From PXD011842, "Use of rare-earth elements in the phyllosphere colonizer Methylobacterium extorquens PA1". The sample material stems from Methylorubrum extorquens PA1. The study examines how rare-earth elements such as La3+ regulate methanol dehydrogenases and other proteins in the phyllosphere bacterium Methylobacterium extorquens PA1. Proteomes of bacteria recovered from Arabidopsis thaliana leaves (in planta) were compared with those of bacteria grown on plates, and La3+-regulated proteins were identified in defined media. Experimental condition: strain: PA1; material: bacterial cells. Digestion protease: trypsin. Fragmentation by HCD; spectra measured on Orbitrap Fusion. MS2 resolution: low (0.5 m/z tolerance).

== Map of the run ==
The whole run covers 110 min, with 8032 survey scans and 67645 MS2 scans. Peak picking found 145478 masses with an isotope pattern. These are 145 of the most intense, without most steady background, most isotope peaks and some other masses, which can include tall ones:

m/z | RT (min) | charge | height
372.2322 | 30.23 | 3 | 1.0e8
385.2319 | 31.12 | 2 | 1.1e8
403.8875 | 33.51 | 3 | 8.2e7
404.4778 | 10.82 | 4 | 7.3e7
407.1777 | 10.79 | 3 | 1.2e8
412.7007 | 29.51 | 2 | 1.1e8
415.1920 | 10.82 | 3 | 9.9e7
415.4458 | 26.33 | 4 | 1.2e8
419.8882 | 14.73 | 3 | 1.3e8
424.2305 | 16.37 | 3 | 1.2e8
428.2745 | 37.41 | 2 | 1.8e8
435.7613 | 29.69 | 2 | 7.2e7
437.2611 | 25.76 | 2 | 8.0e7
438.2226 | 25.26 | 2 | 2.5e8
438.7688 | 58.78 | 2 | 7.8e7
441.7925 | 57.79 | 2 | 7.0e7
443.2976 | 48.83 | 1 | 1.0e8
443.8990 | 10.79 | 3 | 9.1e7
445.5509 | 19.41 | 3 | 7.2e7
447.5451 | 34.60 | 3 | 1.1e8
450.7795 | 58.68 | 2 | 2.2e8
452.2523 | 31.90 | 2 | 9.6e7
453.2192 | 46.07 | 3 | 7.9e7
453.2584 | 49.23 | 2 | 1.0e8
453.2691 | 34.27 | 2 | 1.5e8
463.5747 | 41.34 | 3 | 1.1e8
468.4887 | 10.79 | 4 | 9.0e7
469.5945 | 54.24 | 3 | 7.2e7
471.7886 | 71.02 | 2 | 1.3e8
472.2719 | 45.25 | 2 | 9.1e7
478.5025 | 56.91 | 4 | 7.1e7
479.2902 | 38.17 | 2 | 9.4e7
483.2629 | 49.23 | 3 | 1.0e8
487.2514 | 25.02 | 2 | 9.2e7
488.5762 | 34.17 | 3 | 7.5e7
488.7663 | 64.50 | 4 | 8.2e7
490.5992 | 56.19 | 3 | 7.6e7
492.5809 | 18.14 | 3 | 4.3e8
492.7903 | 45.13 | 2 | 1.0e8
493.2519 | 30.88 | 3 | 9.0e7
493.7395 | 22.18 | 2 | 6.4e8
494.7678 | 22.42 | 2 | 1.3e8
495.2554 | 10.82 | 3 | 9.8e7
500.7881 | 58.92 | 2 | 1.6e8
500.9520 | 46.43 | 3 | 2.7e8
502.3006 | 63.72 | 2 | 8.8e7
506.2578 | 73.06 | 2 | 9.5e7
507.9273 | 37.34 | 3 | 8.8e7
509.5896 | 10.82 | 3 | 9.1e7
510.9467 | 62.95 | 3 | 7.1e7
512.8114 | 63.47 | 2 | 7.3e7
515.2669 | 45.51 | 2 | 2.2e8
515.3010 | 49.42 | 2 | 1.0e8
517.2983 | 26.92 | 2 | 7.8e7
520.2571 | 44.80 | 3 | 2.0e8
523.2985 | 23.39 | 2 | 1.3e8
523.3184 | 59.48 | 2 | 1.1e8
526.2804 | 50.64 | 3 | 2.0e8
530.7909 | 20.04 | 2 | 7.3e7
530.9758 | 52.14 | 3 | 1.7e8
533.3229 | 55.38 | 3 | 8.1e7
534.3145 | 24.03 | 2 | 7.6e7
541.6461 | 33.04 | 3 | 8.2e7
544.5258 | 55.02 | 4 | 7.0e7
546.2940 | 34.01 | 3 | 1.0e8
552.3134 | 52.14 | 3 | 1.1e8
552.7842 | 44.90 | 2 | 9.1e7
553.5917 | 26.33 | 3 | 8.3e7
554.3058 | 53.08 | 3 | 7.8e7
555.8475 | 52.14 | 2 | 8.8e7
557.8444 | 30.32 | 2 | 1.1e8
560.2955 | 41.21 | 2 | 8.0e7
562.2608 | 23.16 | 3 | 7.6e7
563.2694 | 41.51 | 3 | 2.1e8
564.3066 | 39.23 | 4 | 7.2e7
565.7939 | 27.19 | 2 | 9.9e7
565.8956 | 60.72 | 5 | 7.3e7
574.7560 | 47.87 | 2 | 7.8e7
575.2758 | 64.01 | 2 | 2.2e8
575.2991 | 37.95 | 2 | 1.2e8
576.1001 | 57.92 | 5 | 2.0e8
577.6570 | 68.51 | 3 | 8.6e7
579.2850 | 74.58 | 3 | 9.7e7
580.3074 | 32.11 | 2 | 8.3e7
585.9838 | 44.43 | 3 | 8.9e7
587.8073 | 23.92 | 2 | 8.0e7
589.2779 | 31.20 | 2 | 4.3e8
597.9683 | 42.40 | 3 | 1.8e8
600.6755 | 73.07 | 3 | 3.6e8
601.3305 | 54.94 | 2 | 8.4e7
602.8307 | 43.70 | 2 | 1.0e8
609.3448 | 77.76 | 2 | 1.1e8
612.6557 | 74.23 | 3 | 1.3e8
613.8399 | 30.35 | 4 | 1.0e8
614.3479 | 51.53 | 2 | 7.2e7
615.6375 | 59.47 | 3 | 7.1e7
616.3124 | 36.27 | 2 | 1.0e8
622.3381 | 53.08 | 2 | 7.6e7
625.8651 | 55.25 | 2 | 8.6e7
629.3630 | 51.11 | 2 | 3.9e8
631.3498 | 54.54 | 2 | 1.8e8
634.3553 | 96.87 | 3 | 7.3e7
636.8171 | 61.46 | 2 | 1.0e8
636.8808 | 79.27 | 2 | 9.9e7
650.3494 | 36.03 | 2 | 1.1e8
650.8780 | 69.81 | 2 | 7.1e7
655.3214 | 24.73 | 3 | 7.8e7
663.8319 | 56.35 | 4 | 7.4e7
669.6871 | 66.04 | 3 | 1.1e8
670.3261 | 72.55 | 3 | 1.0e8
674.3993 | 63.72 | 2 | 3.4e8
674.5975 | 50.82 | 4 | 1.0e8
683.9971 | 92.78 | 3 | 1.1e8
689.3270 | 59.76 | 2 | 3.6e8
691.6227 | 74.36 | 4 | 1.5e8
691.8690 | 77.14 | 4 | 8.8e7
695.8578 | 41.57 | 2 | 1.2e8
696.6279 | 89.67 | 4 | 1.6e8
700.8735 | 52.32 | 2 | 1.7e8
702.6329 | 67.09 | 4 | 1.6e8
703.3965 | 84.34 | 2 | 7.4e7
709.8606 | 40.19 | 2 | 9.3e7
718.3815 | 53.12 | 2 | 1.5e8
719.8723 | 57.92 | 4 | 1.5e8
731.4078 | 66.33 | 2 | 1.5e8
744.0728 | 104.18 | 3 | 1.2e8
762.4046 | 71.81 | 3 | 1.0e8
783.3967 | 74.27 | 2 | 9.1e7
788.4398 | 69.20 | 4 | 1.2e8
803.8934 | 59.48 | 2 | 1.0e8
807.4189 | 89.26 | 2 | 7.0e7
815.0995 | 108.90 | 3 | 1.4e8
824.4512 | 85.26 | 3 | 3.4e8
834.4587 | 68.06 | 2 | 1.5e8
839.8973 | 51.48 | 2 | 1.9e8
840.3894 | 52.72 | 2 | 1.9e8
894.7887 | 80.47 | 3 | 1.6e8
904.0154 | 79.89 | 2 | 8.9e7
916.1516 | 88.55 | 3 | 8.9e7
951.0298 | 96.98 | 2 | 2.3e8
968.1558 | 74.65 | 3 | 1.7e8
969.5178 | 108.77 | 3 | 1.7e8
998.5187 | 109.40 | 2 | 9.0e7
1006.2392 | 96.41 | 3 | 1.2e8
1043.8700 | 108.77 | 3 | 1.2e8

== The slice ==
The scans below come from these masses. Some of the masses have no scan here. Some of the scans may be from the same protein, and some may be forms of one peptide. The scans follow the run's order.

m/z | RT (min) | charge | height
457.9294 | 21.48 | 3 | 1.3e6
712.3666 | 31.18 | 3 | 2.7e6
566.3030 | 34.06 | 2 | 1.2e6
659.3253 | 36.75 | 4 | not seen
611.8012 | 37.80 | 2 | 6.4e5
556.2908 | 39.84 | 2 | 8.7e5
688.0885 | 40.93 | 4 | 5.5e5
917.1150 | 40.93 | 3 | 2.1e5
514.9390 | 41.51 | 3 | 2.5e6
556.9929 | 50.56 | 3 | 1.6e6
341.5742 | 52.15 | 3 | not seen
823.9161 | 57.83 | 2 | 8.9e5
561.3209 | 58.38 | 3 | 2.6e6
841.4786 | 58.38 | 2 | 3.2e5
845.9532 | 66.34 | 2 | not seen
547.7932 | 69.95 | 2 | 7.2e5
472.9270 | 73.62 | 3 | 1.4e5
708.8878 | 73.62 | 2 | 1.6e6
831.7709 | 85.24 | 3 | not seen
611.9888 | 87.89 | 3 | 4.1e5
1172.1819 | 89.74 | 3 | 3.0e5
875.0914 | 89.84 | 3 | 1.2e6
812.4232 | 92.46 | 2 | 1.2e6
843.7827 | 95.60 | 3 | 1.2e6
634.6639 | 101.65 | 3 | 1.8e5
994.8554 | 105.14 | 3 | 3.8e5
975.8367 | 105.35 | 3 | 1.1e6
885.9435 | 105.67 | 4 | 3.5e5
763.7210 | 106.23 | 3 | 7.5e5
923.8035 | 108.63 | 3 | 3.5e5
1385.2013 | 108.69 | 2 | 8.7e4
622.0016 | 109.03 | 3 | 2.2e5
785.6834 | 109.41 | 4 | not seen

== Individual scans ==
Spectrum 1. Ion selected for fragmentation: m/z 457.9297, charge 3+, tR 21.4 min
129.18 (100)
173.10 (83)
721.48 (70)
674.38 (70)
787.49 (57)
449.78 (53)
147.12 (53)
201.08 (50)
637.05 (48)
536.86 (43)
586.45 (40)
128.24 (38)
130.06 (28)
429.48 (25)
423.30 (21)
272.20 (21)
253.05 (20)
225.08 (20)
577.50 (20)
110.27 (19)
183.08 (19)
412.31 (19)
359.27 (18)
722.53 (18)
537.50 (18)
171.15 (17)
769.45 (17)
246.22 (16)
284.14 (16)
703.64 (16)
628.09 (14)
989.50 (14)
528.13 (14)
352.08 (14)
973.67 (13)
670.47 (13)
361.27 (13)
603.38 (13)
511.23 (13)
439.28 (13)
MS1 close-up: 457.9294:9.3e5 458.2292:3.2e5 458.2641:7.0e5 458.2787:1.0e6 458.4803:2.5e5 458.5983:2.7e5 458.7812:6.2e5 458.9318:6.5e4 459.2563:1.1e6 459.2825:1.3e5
Peptide call: VTVVDHPLVQHK
P(correct): 0.99
Ions assigned: {"imm. H": 110.27, "y1-H2O": 129.18, "y1": 147.12, "a2": 173.10, "b2-H2O": 183.08, "b2": 201.08, "a3": 272.20, "y2": 284.14, "y6²⁺": 361.27, "y3": 412.31, "y4": 511.23, "y9²⁺": 536.86, "y10-H2O²⁺": 577.50, "y10²⁺": 586.45, "y11-H2O²⁺": 628.09, "y11²⁺": 637.05, "y6": 721.48, "y6 13C": 722.53, "y8": 973.67}

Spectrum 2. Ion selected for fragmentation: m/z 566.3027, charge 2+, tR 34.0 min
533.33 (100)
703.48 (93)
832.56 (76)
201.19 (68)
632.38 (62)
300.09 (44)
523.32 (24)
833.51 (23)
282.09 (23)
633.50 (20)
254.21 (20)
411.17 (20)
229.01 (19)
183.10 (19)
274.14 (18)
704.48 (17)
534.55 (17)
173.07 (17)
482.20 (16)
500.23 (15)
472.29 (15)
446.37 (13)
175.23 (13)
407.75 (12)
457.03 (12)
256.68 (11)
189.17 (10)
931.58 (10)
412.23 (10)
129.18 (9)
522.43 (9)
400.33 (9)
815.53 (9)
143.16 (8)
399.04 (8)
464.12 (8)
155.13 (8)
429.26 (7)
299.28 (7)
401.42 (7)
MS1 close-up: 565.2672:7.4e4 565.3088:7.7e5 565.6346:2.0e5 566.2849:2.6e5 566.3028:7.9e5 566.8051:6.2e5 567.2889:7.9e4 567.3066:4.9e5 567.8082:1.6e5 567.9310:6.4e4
Peptide call: EAVEAVSTAVR
P(correct): 0.99
Ions assigned: {"a2": 173.07, "y1": 175.23, "b2-H2O": 183.10, "b2": 201.19, "y2": 274.14, "b3-H2O": 282.09, "b3": 300.09, "b4-H2O": 411.17, "y4": 446.37, "a5": 472.29, "b5-H2O": 482.20, "b5": 500.23, "y5": 533.33, "y6": 632.38, "y6 13C": 633.50, "y7": 703.48, "y7 13C": 704.48, "y8-NH3": 815.53, "y8": 832.56, "y8 13C": 833.51, "y9": 931.58}

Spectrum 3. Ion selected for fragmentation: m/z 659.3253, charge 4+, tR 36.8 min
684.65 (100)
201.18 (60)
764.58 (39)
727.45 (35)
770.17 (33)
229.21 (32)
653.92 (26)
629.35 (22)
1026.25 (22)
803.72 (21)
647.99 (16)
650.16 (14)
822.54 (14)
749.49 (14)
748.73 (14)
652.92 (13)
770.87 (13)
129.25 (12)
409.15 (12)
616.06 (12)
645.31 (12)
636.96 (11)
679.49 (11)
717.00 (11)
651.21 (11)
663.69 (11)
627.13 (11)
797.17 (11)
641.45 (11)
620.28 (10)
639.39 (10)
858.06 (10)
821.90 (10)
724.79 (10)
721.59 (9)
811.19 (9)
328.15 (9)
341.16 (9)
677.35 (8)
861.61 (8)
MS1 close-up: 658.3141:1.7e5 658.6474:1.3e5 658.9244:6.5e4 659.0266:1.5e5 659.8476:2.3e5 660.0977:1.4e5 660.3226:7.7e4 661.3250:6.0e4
Peptide call: unidentified

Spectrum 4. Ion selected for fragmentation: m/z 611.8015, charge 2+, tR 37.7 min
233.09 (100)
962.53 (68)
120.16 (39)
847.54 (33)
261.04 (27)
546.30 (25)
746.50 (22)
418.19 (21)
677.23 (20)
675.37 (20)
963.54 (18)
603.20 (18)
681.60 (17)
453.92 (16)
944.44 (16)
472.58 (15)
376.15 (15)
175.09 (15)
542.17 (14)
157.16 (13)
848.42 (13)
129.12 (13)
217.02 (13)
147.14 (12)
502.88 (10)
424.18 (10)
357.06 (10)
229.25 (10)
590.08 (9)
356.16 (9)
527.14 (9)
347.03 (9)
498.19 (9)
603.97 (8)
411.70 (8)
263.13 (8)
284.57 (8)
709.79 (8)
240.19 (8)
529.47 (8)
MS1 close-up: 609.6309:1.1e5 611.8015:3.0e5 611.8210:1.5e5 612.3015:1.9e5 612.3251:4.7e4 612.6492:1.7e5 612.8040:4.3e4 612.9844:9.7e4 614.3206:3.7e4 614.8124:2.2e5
Peptide call: LFDTAEQAAEK
P(correct): 0.99
Ions assigned: {"imm. F": 120.16, "y1-H2O": 129.12, "y1": 147.14, "a2": 233.09, "b2": 261.04, "y3": 347.03, "b3": 376.15, "y4": 418.19, "y8²⁺": 424.18, "y5-NH3": 529.47, "y5": 546.30, "y6": 675.37, "b6": 677.23, "y7": 746.50, "y8": 847.54, "y8 13C": 848.42, "y9-H2O": 944.44, "y9": 962.53, "y9 13C": 963.54}

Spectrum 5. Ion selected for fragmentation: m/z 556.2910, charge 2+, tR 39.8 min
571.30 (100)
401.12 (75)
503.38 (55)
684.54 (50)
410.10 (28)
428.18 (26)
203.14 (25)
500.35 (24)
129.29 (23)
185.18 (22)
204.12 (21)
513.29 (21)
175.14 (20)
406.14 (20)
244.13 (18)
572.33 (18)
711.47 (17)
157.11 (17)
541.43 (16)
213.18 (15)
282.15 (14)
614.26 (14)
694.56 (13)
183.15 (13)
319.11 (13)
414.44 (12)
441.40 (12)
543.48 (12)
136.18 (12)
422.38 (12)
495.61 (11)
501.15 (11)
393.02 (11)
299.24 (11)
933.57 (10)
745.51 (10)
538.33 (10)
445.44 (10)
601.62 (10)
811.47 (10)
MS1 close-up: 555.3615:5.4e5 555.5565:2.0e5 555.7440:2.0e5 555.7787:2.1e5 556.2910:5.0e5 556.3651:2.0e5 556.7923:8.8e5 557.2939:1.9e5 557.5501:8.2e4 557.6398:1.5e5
Peptide call: DPSQIAVPER
P(correct): 0.99
Ions assigned: {"y1-H2O": 157.11, "y1": 175.14, "a2": 185.18, "b2": 213.18, "b3-H2O": 282.15, "y3": 401.12, "b4-H2O": 410.10, "b4": 428.18, "y4": 500.35, "b5": 541.43, "y5": 571.30, "y5 13C": 572.33, "y6": 684.54, "b7": 711.47}

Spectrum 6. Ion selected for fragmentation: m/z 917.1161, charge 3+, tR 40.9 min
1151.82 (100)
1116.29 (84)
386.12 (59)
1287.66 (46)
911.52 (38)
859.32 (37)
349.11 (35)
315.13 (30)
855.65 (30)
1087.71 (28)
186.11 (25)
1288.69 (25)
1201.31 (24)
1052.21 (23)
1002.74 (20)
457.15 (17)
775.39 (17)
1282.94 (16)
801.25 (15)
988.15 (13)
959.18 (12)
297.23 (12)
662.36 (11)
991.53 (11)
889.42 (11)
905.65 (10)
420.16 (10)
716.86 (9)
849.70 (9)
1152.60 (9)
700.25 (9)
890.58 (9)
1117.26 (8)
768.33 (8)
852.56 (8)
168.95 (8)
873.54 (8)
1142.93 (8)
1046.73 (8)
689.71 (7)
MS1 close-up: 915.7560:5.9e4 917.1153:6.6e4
Peptide call: GQYVAGAVSGRPVESYHTDLGSNAASR
P(correct): 0.99
Ions assigned: {"b2-NH3": 168.95, "b2": 186.11, "b3": 349.11, "a4": 420.16, "y7": 662.36, "y13²⁺": 689.71, "y23³⁺": 768.33, "y8": 775.39, "y24³⁺": 801.25, "y16²⁺": 852.56, "y25³⁺": 855.65, "b26³⁺": 859.32, "precursor-H2O³⁺": 911.52, "y18²⁺": 959.18, "b19²⁺": 988.15, "y10": 991.53, "y19²⁺": 1002.74, "b11": 1046.73, "y20²⁺": 1052.21, "y21²⁺": 1087.71, "y22²⁺": 1116.29, "y23²⁺": 1151.82, "y24²⁺": 1201.31, "y25²⁺": 1282.94}

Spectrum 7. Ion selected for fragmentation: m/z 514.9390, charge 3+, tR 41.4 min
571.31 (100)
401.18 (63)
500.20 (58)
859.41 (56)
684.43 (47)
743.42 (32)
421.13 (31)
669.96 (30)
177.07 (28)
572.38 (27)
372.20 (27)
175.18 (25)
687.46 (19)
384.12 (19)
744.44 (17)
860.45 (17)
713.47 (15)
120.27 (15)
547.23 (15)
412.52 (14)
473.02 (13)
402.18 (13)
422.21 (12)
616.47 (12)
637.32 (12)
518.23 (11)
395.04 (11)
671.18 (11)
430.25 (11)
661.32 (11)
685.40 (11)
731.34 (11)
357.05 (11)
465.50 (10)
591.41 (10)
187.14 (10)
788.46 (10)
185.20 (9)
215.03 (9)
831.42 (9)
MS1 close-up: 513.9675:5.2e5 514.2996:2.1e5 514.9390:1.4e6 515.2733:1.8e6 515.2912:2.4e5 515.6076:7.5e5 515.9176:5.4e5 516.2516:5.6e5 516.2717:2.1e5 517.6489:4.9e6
Compared with scan 5, this peptide measures about 431.23 Da heavier. Recurring here: that scan's y1, y3, y4, y5 and y6. Shifted by that mass: that scan's b4 to 859.41 (b8 here).
Peptide call: GFARDPSQIAVPER
P(correct): 0.99
Ions assigned: {"y1": 175.18, "a2": 177.07, "b2-H2O": 187.14, "y3": 401.18, "y3 13C": 402.18, "b8-H2O²⁺": 421.13, "b8²⁺": 430.25, "y4": 500.20, "b5": 547.23, "y5": 571.31, "y5 13C": 572.38, "y12²⁺": 669.96, "y6": 684.43, "y6 13C": 685.40, "b7": 731.34, "y13²⁺": 743.42, "b8": 859.41, "b8 13C": 860.45}

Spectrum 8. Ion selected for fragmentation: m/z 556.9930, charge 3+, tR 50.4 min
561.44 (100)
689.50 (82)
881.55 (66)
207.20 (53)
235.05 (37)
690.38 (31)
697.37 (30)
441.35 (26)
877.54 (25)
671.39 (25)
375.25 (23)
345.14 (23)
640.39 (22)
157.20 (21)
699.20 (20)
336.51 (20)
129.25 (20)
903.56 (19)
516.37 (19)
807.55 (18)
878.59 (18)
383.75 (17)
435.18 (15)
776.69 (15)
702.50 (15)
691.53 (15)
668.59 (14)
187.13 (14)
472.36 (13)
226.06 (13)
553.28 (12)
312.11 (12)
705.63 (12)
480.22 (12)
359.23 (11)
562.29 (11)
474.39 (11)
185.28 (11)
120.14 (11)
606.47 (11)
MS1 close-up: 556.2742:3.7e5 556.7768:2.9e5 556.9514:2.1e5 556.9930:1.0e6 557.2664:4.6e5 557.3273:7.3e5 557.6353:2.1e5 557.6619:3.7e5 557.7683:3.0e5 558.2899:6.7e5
Peptide call: ALKPITAADVQSVTVR
P(correct): 0.99
Ions assigned: {"b2": 185.28, "y3": 375.25, "b8²⁺": 383.75, "b9²⁺": 441.35, "y4": 474.39, "y5": 561.44, "y5 13C": 562.29, "b6-H2O": 606.47, "y6-H2O": 671.39, "y6": 689.50, "y6 13C": 690.38, "b9": 881.55, "y8": 903.56}

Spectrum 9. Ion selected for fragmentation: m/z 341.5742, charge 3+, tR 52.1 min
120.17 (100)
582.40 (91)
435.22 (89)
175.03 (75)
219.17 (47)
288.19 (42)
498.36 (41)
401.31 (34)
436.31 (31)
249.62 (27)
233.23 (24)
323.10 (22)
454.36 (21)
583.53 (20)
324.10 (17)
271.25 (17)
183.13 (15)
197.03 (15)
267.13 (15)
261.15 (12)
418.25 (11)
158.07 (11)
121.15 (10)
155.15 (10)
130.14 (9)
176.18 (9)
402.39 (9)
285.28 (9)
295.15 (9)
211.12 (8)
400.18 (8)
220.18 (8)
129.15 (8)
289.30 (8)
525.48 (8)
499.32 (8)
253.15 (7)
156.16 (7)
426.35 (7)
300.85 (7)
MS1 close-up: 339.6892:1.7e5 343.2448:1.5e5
Peptide call: KLVLAPILR
P(correct): 0.99
Ions assigned: {"y1-NH3": 158.07, "y1": 175.03, "y4²⁺": 249.62, "y5²⁺": 285.28, "y2": 288.19, "y3": 401.31, "y3 13C": 402.39, "b4": 454.36, "y4": 498.36, "y4 13C": 499.32, "b5": 525.48}

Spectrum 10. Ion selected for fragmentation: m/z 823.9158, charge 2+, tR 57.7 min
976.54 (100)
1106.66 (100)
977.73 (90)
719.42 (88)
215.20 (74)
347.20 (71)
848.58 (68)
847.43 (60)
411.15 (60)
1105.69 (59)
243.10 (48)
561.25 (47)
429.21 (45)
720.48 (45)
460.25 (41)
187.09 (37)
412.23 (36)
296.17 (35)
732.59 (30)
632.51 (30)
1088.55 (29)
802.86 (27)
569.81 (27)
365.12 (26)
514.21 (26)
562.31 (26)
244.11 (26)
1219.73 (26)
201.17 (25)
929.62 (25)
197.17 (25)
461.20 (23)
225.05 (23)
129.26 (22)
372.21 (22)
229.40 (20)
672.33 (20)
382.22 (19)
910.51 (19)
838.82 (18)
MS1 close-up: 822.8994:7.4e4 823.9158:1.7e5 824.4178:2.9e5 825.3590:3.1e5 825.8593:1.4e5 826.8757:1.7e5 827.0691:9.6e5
Peptide call: ELADLEEQSATITAR
P(correct): 0.99
Ions assigned: {"a2": 215.20, "b2-H2O": 225.05, "b2": 243.10, "b3-H2O": 296.17, "y3": 347.20, "b4-H2O": 411.15, "b4": 429.21, "y4": 460.25, "a5": 514.21, "y5": 561.25, "y6": 632.51, "y7": 719.42, "y7 13C": 720.48, "y8": 847.43, "b8-H2O": 910.51, "y9": 976.54, "y10-NH3": 1088.55, "y10": 1105.69}

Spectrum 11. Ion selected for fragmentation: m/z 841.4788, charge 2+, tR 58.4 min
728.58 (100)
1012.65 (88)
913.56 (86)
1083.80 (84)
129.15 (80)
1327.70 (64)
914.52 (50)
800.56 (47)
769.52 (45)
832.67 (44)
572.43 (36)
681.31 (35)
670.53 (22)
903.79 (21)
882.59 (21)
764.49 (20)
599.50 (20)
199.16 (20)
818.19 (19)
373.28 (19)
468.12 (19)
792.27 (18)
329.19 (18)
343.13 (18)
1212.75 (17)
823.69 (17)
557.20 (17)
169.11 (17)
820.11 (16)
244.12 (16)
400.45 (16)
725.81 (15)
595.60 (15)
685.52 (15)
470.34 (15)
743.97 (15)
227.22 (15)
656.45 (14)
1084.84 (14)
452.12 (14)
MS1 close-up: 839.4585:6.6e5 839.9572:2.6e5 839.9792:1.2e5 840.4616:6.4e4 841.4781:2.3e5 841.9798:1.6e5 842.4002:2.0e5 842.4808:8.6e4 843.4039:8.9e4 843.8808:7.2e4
Peptide call: ILKDEAVIDIATAGPR
P(correct): 0.99
Ions assigned: {"a2": 199.16, "b2": 227.22, "y3": 329.19, "y4": 400.45, "b4": 470.34, "y6": 572.43, "b5": 599.50, "b6": 670.53, "y7": 685.52, "y14²⁺": 728.58, "b7": 769.52, "y8": 800.56, "precursor-H2O²⁺": 832.67, "b8": 882.59, "y9": 913.56, "y9 13C": 914.52, "y10": 1012.65, "y11": 1083.80, "y11 13C": 1084.84, "y12": 1212.75, "y13": 1327.70}

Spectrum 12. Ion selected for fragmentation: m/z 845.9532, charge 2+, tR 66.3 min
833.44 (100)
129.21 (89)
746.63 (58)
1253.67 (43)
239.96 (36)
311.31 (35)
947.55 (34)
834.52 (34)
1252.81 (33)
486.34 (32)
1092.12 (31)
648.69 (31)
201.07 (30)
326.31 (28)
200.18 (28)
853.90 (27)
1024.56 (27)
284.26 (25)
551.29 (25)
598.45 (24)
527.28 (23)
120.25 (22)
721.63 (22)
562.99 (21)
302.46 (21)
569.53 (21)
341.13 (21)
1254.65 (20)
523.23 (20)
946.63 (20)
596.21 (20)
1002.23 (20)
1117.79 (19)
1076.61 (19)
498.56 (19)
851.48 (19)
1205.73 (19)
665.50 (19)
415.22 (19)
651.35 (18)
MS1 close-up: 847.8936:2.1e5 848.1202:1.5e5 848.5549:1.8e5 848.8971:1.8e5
Peptide call: SLTSADGLISGTVQSVR
P(correct): 0.90
Ions assigned: {"b2": 201.07, "b3-H2O": 284.26, "b3": 302.46, "y7": 746.63, "y8": 833.44, "y8 13C": 834.52, "y9": 946.63}

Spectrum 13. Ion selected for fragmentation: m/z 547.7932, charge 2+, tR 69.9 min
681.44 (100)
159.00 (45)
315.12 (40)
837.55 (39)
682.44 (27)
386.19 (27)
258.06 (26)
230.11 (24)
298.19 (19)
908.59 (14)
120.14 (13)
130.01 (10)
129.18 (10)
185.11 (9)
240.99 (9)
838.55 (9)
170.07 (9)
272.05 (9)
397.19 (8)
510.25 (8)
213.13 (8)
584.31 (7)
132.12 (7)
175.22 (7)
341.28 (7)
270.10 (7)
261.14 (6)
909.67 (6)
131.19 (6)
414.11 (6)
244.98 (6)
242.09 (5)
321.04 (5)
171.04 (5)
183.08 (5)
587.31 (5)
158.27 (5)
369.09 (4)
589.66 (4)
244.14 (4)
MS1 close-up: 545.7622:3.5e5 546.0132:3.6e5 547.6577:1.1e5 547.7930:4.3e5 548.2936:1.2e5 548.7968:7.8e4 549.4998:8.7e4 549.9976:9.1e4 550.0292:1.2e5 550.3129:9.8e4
Peptide call: WAGVPFYVR
P(correct): 0.99
Ions assigned: {"imm. F": 120.14, "y1": 175.22, "a2": 230.11, "b2": 258.06, "b3-NH3": 298.19, "b3": 315.12, "y5²⁺": 341.28, "y4": 584.31, "y5": 681.44, "y5 13C": 682.44, "y7": 837.55, "y7 13C": 838.55, "y8": 908.59, "y8 13C": 909.67}

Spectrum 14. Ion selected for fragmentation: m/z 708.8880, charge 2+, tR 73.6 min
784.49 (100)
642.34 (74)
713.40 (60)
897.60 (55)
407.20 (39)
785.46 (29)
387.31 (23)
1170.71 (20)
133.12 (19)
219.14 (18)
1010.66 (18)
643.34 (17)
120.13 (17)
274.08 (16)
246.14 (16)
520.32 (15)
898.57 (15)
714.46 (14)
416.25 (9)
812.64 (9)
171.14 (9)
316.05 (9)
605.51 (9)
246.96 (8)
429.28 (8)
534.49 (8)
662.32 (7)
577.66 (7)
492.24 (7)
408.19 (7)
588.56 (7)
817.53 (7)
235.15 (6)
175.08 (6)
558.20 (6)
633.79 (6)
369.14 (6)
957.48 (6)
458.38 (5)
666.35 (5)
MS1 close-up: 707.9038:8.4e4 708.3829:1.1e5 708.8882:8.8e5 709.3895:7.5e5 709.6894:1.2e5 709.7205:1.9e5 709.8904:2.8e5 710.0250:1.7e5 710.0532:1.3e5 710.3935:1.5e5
Peptide call: FVC(cam)LLAAPEGIAR
P(correct): 0.99
Ions assigned: {"y1": 175.08, "a2": 219.14, "y2": 246.14, "b3": 407.20, "b3 13C": 408.19, "y4": 416.25, "a4": 492.24, "b4": 520.32, "a5": 605.51, "y6": 642.34, "y6 13C": 643.34, "y7": 713.40, "y7 13C": 714.46, "y8": 784.49, "y8 13C": 785.46, "y9": 897.60, "y9 13C": 898.57, "y10": 1010.66, "y11": 1170.71}

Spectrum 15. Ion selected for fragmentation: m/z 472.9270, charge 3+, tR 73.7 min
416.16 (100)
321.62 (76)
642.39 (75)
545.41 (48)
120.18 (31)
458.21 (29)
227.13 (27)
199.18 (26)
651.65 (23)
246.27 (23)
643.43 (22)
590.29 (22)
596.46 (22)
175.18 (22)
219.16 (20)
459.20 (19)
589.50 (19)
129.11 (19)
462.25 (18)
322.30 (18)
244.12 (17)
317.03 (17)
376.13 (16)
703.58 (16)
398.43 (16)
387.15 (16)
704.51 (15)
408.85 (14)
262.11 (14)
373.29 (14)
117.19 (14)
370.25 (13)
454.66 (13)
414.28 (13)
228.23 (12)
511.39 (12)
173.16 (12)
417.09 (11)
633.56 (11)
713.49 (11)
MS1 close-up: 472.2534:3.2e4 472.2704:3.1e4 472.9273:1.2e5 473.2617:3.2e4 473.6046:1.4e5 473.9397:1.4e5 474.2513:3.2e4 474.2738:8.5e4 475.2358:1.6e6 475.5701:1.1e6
The same neutral mass as scan 14, in a different charge state and at about the same time. The peaks in common include scan 14's y1, y2, y4, y6 and y7.
Peptide call: FVC(cam)LLAAPEGIAR
P(correct): 0.99
Ions assigned: {"imm. F": 120.18, "y1": 175.18, "a2": 219.16, "y2": 246.27, "y6²⁺": 321.62, "y4": 416.16, "y4 13C": 417.09, "y5": 545.41, "b5": 633.56, "y6": 642.39, "y6 13C": 643.43, "y7": 713.49}

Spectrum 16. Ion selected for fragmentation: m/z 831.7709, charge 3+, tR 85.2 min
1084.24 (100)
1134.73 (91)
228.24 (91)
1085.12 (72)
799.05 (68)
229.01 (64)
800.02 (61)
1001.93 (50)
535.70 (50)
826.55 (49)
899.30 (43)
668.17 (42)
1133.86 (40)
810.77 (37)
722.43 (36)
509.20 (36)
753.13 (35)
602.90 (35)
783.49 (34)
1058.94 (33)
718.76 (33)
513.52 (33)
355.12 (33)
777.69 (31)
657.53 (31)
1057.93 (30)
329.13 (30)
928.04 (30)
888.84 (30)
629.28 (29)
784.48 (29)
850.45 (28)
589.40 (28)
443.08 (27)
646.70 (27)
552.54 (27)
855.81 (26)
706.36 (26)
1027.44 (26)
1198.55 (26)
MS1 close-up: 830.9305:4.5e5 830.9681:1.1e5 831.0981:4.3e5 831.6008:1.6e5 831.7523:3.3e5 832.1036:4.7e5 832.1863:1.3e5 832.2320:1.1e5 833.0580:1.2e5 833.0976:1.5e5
Peptide call: none found

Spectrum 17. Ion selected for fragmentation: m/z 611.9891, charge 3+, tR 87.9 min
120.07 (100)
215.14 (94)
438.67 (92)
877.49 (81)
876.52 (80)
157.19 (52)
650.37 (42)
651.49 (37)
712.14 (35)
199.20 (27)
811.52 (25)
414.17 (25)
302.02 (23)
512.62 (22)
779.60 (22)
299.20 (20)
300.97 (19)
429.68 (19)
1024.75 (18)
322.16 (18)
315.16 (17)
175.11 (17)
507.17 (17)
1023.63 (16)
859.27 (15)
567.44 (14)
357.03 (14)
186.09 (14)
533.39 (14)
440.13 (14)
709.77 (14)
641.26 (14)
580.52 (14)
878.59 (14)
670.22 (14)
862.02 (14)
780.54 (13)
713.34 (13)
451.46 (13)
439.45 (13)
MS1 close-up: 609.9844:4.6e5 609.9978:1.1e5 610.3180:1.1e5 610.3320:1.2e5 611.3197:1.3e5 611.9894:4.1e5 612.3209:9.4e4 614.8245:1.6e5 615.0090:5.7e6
Peptide call: AINDAVGAVFPESQIFR
P(correct): 0.99
Ions assigned: {"imm. F": 120.07, "a2": 157.19, "y1": 175.11, "b3": 299.20, "y2": 322.16, "b8²⁺": 357.03, "b4": 414.17, "y7²⁺": 438.67, "y8²⁺": 512.62, "b7": 641.26, "y5": 650.37, "b9": 811.52, "y7": 876.52, "y8": 1023.63}

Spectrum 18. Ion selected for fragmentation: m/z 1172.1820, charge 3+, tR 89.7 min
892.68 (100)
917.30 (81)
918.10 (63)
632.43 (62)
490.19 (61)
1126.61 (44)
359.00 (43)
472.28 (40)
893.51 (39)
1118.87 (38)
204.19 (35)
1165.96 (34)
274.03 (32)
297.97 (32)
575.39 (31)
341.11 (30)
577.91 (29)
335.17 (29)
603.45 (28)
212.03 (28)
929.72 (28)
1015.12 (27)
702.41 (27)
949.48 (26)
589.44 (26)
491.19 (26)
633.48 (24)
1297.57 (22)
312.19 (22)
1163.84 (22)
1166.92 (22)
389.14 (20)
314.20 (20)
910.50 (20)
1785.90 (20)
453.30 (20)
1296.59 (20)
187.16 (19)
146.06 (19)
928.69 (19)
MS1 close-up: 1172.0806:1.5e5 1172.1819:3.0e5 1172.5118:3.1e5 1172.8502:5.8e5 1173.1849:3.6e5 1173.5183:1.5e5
Peptide call: not identified

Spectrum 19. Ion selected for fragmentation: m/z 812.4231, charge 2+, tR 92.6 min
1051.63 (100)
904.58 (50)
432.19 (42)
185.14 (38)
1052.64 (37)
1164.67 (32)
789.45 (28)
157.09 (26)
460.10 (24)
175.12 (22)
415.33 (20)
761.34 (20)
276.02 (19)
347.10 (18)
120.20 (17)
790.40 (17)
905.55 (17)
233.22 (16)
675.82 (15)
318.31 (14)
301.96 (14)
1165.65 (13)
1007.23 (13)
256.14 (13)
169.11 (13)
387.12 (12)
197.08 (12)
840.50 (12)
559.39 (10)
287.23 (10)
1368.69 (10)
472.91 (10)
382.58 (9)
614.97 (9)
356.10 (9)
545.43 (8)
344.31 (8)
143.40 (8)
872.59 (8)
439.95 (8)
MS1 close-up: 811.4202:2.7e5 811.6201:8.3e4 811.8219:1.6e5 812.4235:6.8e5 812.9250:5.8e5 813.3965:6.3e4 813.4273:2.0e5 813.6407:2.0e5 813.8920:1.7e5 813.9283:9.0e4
Peptide call: ALAGFLFDDDTALVR
P(correct): 0.99
Ions assigned: {"imm. F": 120.20, "a2 or y1-H2O": 157.09, "y1": 175.12, "b2": 185.14, "b3": 256.14, "y3": 387.12, "a5": 432.19, "b5": 460.10, "a6": 545.43, "y5": 559.39, "y7": 789.45, "y7 13C": 790.40, "y8": 904.58, "y8 13C": 905.55, "y9": 1051.63, "y9 13C": 1052.64, "y10": 1164.67, "y10 13C": 1165.65, "y12": 1368.69}

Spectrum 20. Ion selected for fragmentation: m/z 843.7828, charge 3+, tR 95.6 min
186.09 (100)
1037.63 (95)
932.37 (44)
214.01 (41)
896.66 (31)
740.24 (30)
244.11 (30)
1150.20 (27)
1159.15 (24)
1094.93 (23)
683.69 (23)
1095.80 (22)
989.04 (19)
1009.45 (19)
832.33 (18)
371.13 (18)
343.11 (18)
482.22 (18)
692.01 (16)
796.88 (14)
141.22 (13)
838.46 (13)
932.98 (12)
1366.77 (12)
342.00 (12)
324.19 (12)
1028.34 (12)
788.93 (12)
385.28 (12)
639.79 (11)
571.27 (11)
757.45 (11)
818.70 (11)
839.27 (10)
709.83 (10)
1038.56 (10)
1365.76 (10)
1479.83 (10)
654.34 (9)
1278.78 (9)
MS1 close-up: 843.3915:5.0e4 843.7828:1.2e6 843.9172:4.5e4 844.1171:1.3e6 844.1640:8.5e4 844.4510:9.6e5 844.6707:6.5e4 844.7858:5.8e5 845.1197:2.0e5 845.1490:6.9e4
Peptide call: NVQDPLAEAILSGVIHDGETVPVR
P(correct): 0.99
Ions assigned: {"a2": 186.09, "b2": 214.01, "b3-H2O": 324.19, "b3": 342.00, "y3": 371.13, "y5": 571.27, "y12²⁺": 639.79, "y13²⁺": 683.69, "y20³⁺": 692.01, "y14²⁺": 740.24, "y7": 757.45, "y15²⁺": 796.88, "y16²⁺": 832.33, "y17²⁺": 896.66, "y18²⁺": 932.37, "y19²⁺": 989.04, "y9": 1009.45, "y21²⁺": 1094.93, "y12": 1278.78, "y13": 1365.76}

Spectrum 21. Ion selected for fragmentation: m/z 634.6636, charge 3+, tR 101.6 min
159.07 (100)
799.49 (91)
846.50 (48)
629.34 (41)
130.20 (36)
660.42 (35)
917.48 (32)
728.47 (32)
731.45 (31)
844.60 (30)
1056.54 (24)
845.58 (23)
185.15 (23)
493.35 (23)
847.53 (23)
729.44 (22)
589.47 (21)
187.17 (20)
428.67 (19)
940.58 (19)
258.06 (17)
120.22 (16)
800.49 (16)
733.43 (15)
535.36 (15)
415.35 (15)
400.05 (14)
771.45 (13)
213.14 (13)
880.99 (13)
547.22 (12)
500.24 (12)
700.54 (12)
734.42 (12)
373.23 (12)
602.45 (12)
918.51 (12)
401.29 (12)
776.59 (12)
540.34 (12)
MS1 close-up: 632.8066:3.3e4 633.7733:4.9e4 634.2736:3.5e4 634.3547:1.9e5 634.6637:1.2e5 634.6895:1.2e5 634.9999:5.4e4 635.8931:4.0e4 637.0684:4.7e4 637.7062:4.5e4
Peptide call: RDEVEVAWAWADTLLK
P(correct): 0.99
Ions assigned: {"imm. W": 159.07, "y3²⁺": 187.17, "y3 or a3": 373.23, "b8²⁺": 493.35, "b4": 500.24, "y5": 589.47, "b5": 629.34, "y6": 660.42, "b6": 728.47, "a7": 771.45, "b7": 799.49, "b7 13C": 800.49, "y7": 846.50, "y7 13C": 847.53, "y8": 917.48, "y8 13C": 918.51, "b9": 1056.54}

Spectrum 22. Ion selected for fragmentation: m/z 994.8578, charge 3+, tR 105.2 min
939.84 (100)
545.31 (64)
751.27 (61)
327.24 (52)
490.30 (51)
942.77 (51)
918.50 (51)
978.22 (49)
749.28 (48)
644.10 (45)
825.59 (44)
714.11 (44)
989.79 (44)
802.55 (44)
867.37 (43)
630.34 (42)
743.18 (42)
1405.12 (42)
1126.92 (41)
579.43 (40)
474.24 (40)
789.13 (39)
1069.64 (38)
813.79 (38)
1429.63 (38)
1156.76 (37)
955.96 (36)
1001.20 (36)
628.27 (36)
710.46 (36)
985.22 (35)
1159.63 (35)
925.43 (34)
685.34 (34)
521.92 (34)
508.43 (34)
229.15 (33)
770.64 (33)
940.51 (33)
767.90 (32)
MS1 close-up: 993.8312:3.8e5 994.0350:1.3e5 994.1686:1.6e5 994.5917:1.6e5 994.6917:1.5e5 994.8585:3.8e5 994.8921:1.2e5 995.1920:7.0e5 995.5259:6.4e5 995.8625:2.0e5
Peptide call: SPSDLADRTVLVLDPMLATANSAVAAVER
P(correct): 0.90
Ions assigned: {"y4": 474.24, "b10²⁺": 521.92, "y5": 545.31, "y15²⁺": 751.27, "y8": 802.55, "b9-H2O": 925.43, "y12": 1159.63, "b28²⁺": 1405.12}

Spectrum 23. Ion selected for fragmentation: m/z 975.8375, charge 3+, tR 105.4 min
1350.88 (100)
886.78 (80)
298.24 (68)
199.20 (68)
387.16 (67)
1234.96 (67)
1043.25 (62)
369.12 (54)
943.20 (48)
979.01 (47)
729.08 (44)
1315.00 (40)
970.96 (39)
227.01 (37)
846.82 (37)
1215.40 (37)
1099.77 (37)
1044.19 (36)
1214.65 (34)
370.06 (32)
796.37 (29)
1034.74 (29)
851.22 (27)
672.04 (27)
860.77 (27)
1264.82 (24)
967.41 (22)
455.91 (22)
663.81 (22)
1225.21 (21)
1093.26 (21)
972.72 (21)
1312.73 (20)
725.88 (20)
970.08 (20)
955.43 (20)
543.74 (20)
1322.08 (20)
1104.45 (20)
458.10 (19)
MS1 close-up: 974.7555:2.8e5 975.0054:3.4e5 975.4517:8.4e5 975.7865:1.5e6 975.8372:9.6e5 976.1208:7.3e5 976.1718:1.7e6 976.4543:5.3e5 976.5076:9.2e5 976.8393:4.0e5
Peptide call: IIATVDDLEALAEDDAADVAVLQGWRR
P(correct): 0.90
Ions assigned: {"a2": 199.20, "b2": 227.01, "b3": 298.24, "y7²⁺": 458.10, "y13²⁺": 729.08, "y15²⁺": 851.22, "y16²⁺": 886.78, "y17²⁺": 943.20, "b19²⁺": 970.96, "y19²⁺": 1043.25, "y20²⁺": 1099.77, "y22²⁺": 1214.65, "y24²⁺": 1315.00}

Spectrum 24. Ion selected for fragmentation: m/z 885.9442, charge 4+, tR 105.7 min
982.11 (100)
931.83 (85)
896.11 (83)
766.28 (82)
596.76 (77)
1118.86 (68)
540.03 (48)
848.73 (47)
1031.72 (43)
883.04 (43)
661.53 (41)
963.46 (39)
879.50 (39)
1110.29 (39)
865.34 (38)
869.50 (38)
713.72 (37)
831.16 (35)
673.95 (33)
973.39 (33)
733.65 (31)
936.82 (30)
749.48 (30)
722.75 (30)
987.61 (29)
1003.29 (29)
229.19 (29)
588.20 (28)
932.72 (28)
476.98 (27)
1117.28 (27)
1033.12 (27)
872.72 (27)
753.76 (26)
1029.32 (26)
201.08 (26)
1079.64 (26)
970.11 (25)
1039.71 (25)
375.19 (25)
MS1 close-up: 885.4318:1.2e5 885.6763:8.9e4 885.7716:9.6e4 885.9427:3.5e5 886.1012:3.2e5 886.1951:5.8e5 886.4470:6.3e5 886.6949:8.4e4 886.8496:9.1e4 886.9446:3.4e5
Peptide call: DMVQNHILQLLC(cam)LTAMESPISLDANSVRDEK
P(correct): 0.90
Ions assigned: {"b2-H2O": 229.19, "b5": 588.20, "b10²⁺": 596.76, "y12²⁺": 673.95, "y13²⁺": 722.75, "b12²⁺ or y6": 733.65, "y16²⁺": 896.11, "y17²⁺": 931.83, "y18²⁺": 982.11, "b9": 1079.64, "y20²⁺": 1118.86}

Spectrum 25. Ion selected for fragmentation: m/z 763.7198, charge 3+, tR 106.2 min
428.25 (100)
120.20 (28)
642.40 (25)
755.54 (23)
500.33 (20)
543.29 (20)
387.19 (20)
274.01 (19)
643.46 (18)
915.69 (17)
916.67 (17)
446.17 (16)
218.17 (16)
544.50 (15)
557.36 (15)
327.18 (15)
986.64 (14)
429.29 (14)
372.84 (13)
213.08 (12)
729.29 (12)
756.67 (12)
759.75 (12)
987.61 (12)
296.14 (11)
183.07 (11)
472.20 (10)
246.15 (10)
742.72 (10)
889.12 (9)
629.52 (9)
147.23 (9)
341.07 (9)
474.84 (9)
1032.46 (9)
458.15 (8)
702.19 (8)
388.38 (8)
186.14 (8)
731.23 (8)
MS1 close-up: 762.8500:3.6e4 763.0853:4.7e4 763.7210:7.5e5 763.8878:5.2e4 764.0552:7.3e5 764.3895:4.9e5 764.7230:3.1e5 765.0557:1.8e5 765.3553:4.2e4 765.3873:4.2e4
Peptide call: LC(cam)LIQMAGPDGFAC(cam)LVDPLAK
P(correct): 0.99
Ions assigned: {"imm. F": 120.20, "y1": 147.23, "y2": 218.17, "a2": 246.15, "b2": 274.01, "b3": 387.19, "y4": 428.25, "y4 13C": 429.29, "b4": 500.33, "y5": 543.29, "y6": 642.40, "y13²⁺": 702.19, "a6": 731.23, "y7": 755.54, "y7 13C": 756.67, "y8": 915.69, "y9": 986.64}

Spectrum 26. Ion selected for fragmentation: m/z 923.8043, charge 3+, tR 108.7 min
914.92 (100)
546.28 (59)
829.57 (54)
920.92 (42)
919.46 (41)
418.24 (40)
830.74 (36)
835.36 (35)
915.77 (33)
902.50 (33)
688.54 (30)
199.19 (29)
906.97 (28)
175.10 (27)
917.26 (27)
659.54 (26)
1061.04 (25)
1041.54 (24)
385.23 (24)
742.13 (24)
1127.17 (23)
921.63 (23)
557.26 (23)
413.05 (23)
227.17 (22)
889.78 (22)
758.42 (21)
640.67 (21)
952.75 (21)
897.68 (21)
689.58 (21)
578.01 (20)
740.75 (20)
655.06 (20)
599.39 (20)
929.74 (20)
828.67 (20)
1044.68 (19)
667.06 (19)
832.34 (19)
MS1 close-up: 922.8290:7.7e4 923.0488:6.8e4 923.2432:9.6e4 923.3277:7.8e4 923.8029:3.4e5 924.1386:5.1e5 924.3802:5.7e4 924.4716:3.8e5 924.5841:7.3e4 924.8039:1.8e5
Peptide call: IIATVDDLEALAEDDAADVAVLQGWR
P(correct): 0.90
Ions assigned: {"y1": 175.10, "a2": 199.19, "b2": 227.17, "y3": 418.24, "y4": 546.28, "b11²⁺": 578.01, "y6": 758.42, "b16²⁺": 828.67, "y7": 829.57, "y7 13C": 830.74, "b18²⁺": 921.63, "b10": 1041.54}

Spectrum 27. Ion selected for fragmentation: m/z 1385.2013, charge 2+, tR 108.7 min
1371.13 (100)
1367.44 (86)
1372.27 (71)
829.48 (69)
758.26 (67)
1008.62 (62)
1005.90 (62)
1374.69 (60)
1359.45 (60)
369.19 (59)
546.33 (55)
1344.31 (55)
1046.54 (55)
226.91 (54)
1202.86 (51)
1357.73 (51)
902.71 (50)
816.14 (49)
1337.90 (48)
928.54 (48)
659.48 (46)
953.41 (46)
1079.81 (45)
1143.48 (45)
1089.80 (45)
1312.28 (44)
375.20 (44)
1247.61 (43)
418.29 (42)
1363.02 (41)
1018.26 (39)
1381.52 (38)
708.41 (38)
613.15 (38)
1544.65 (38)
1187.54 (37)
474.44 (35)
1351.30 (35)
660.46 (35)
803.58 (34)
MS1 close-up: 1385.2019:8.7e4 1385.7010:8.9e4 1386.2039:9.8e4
The same neutral mass as scan 26, at another charge and at about the same time. Shared peaks include that scan's y3, y4, y6 and y7.
Peptide call: IIATVDDLEALAEDDAADVAVLQGWR
P(correct): 0.90
Ions assigned: {"y3": 418.29, "y4": 546.33, "b6": 613.15, "y5": 659.48, "y13²⁺": 708.41, "y6": 758.26, "y7": 829.48, "y8": 928.54, "y14": 1544.65}

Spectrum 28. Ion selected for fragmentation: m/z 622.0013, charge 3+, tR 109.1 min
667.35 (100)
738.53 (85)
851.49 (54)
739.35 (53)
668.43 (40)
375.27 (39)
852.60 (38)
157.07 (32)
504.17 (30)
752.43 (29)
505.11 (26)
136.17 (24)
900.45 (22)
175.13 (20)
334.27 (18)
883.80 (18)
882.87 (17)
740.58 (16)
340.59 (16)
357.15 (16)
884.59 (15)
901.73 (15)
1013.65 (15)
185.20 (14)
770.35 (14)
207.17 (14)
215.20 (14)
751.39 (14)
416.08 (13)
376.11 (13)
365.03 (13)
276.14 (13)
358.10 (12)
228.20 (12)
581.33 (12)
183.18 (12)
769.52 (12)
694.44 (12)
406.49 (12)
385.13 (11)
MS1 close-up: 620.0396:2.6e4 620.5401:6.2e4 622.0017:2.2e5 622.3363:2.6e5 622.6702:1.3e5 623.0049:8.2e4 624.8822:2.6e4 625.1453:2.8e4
Peptide call: ELLNEIGMLLAYEVTR
P(correct): 0.99
Ions assigned: {"imm. Y": 136.17, "y1-H2O": 157.07, "y1": 175.13, "a2": 215.20, "y2": 276.14, "y5²⁺": 334.27, "y3": 375.27, "y3 13C": 376.11, "y4": 504.17, "b5-H2O": 581.33, "y5": 667.35, "y5 13C": 668.43, "b6-H2O": 694.44, "y6": 738.53, "y6 13C": 739.35, "b7-H2O": 751.39, "b7-NH3": 752.43, "b7": 769.52, "y7": 851.49, "y7 13C": 852.60, "b8": 900.45, "b9": 1013.65}

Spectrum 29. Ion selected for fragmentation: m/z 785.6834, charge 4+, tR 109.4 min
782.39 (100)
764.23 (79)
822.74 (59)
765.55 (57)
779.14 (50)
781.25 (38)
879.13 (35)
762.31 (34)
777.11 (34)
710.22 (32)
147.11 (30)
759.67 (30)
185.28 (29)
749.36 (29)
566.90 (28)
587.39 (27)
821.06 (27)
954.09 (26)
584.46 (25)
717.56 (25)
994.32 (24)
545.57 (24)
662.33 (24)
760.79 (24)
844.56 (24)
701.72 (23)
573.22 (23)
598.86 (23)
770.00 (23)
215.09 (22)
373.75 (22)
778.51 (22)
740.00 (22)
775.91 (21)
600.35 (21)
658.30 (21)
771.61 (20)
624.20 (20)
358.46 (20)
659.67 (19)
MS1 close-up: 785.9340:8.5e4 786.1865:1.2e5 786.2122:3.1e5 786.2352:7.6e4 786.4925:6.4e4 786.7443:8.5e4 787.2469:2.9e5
Peptide call: LKGVLSEVTAAEGQIILFIDEMHTLVGAGK
P(correct): 0.60
Close rivals: something unlisted - 0.40
Ions assigned: {"y1": 147.11, "b15-H2O²⁺": 740.00, "b15²⁺": 749.36, "precursor-H2O⁴⁺": 781.25, "y8": 782.39, "y15²⁺": 822.74, "y16²⁺": 879.13}

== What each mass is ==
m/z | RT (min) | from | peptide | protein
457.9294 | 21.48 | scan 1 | VTVVDHPLVQHK | upp
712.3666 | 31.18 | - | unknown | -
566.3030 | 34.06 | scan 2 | EAVEAVSTAVR | clpB
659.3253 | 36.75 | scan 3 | unknown | -
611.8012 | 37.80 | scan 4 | LFDTAEQAAEK | clpB
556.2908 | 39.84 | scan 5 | DPSQIAVPER | rnd
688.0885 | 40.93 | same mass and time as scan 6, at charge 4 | GQYVAGAVSGRPVESYHTDLGSNAASR | zwf
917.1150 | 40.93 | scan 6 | GQYVAGAVSGRPVESYHTDLGSNAASR | zwf
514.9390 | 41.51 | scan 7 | GFARDPSQIAVPER | rnd
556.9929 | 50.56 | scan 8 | ALKPITAADVQSVTVR | zwf
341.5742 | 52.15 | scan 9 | KLVLAPILR | upp
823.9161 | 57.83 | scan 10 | ELADLEEQSATITAR | clpB
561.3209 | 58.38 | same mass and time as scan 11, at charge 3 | ILKDEAVIDIATAGPR | rnd
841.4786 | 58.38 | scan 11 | ILKDEAVIDIATAGPR | rnd
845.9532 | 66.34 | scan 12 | SLTSADGLISGTVQSVR | Basal-body rod modification protein FlgD (B7KZ90)
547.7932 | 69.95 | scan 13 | WAGVPFYVR | zwf
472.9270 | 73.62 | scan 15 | FVC(cam)LLAAPEGIAR | upp
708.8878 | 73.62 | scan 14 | FVC(cam)LLAAPEGIAR | upp
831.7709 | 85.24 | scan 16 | unknown | -
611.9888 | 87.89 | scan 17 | AINDAVGAVFPESQIFR | zwf
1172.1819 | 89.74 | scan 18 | unknown | -
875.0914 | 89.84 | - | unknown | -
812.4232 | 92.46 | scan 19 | ALAGFLFDDDTALVR | clpB
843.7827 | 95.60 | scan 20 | NVQDPLAEAILSGVIHDGETVPVR | clpB
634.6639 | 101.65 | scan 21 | RDEVEVAWAWADTLLK | zwf
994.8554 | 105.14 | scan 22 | SPSDLADRTVLVLDPMLATANSAVAAVER | upp
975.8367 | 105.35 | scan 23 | IIATVDDLEALAEDDAADVAVLQGWRR | rnd
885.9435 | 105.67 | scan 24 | DMVQNHILQLLC(cam)LTAMESPISLDANSVRDEK | zwf
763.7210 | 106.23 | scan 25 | LC(cam)LIQMAGPDGFAC(cam)LVDPLAK | rnd
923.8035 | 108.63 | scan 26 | IIATVDDLEALAEDDAADVAVLQGWR | rnd
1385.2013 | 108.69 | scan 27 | IIATVDDLEALAEDDAADVAVLQGWR | rnd
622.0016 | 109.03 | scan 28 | ELLNEIGMLLAYEVTR | upp
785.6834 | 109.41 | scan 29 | LKGVLSEVTAAEGQIILFIDEMHTLVGAGK (uncertain) | clpB, if the peptide is right

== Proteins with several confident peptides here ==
- Scans 1, 9, 14, 15, 22 and 28: 5 peptides of Uracil phosphoribosyltransferase (upp, A0A1S1P807, Methylorubrum extorquens). These scans cover residues 11-22, 38-53, 78-86, 125-153 and 164-176 of its 216 residues.
- Scans 2, 4, 10, 19 and 20: 5 peptides of Chaperone protein ClpB (clpB, B7L2I0, Methylorubrum extorquens). These scans cover residues 90-100, 448-462, 579-589, 621-635 and 828-851 of its 874 residues. Scan 29 may belong here too.
- Scans 5, 7, 11, 23, 25, 26 and 27: 6 peptides of Ribonuclease D (rnd, A0A2N9AQ72, Methylorubrum extorquens). These scans cover residues 39-59, 237-252, 283-296 and 328-354 of its 384 residues.
- Scans 6, 8, 13, 17, 21 and 24: 6 peptides of Glucose-6-phosphate 1-dehydrogenase (zwf, A0AAX3WGV1, Methylorubrum extorquens). These scans cover residues 160-176, 236-266, 272-314, 330-338 and 439-454 of its 492 residues.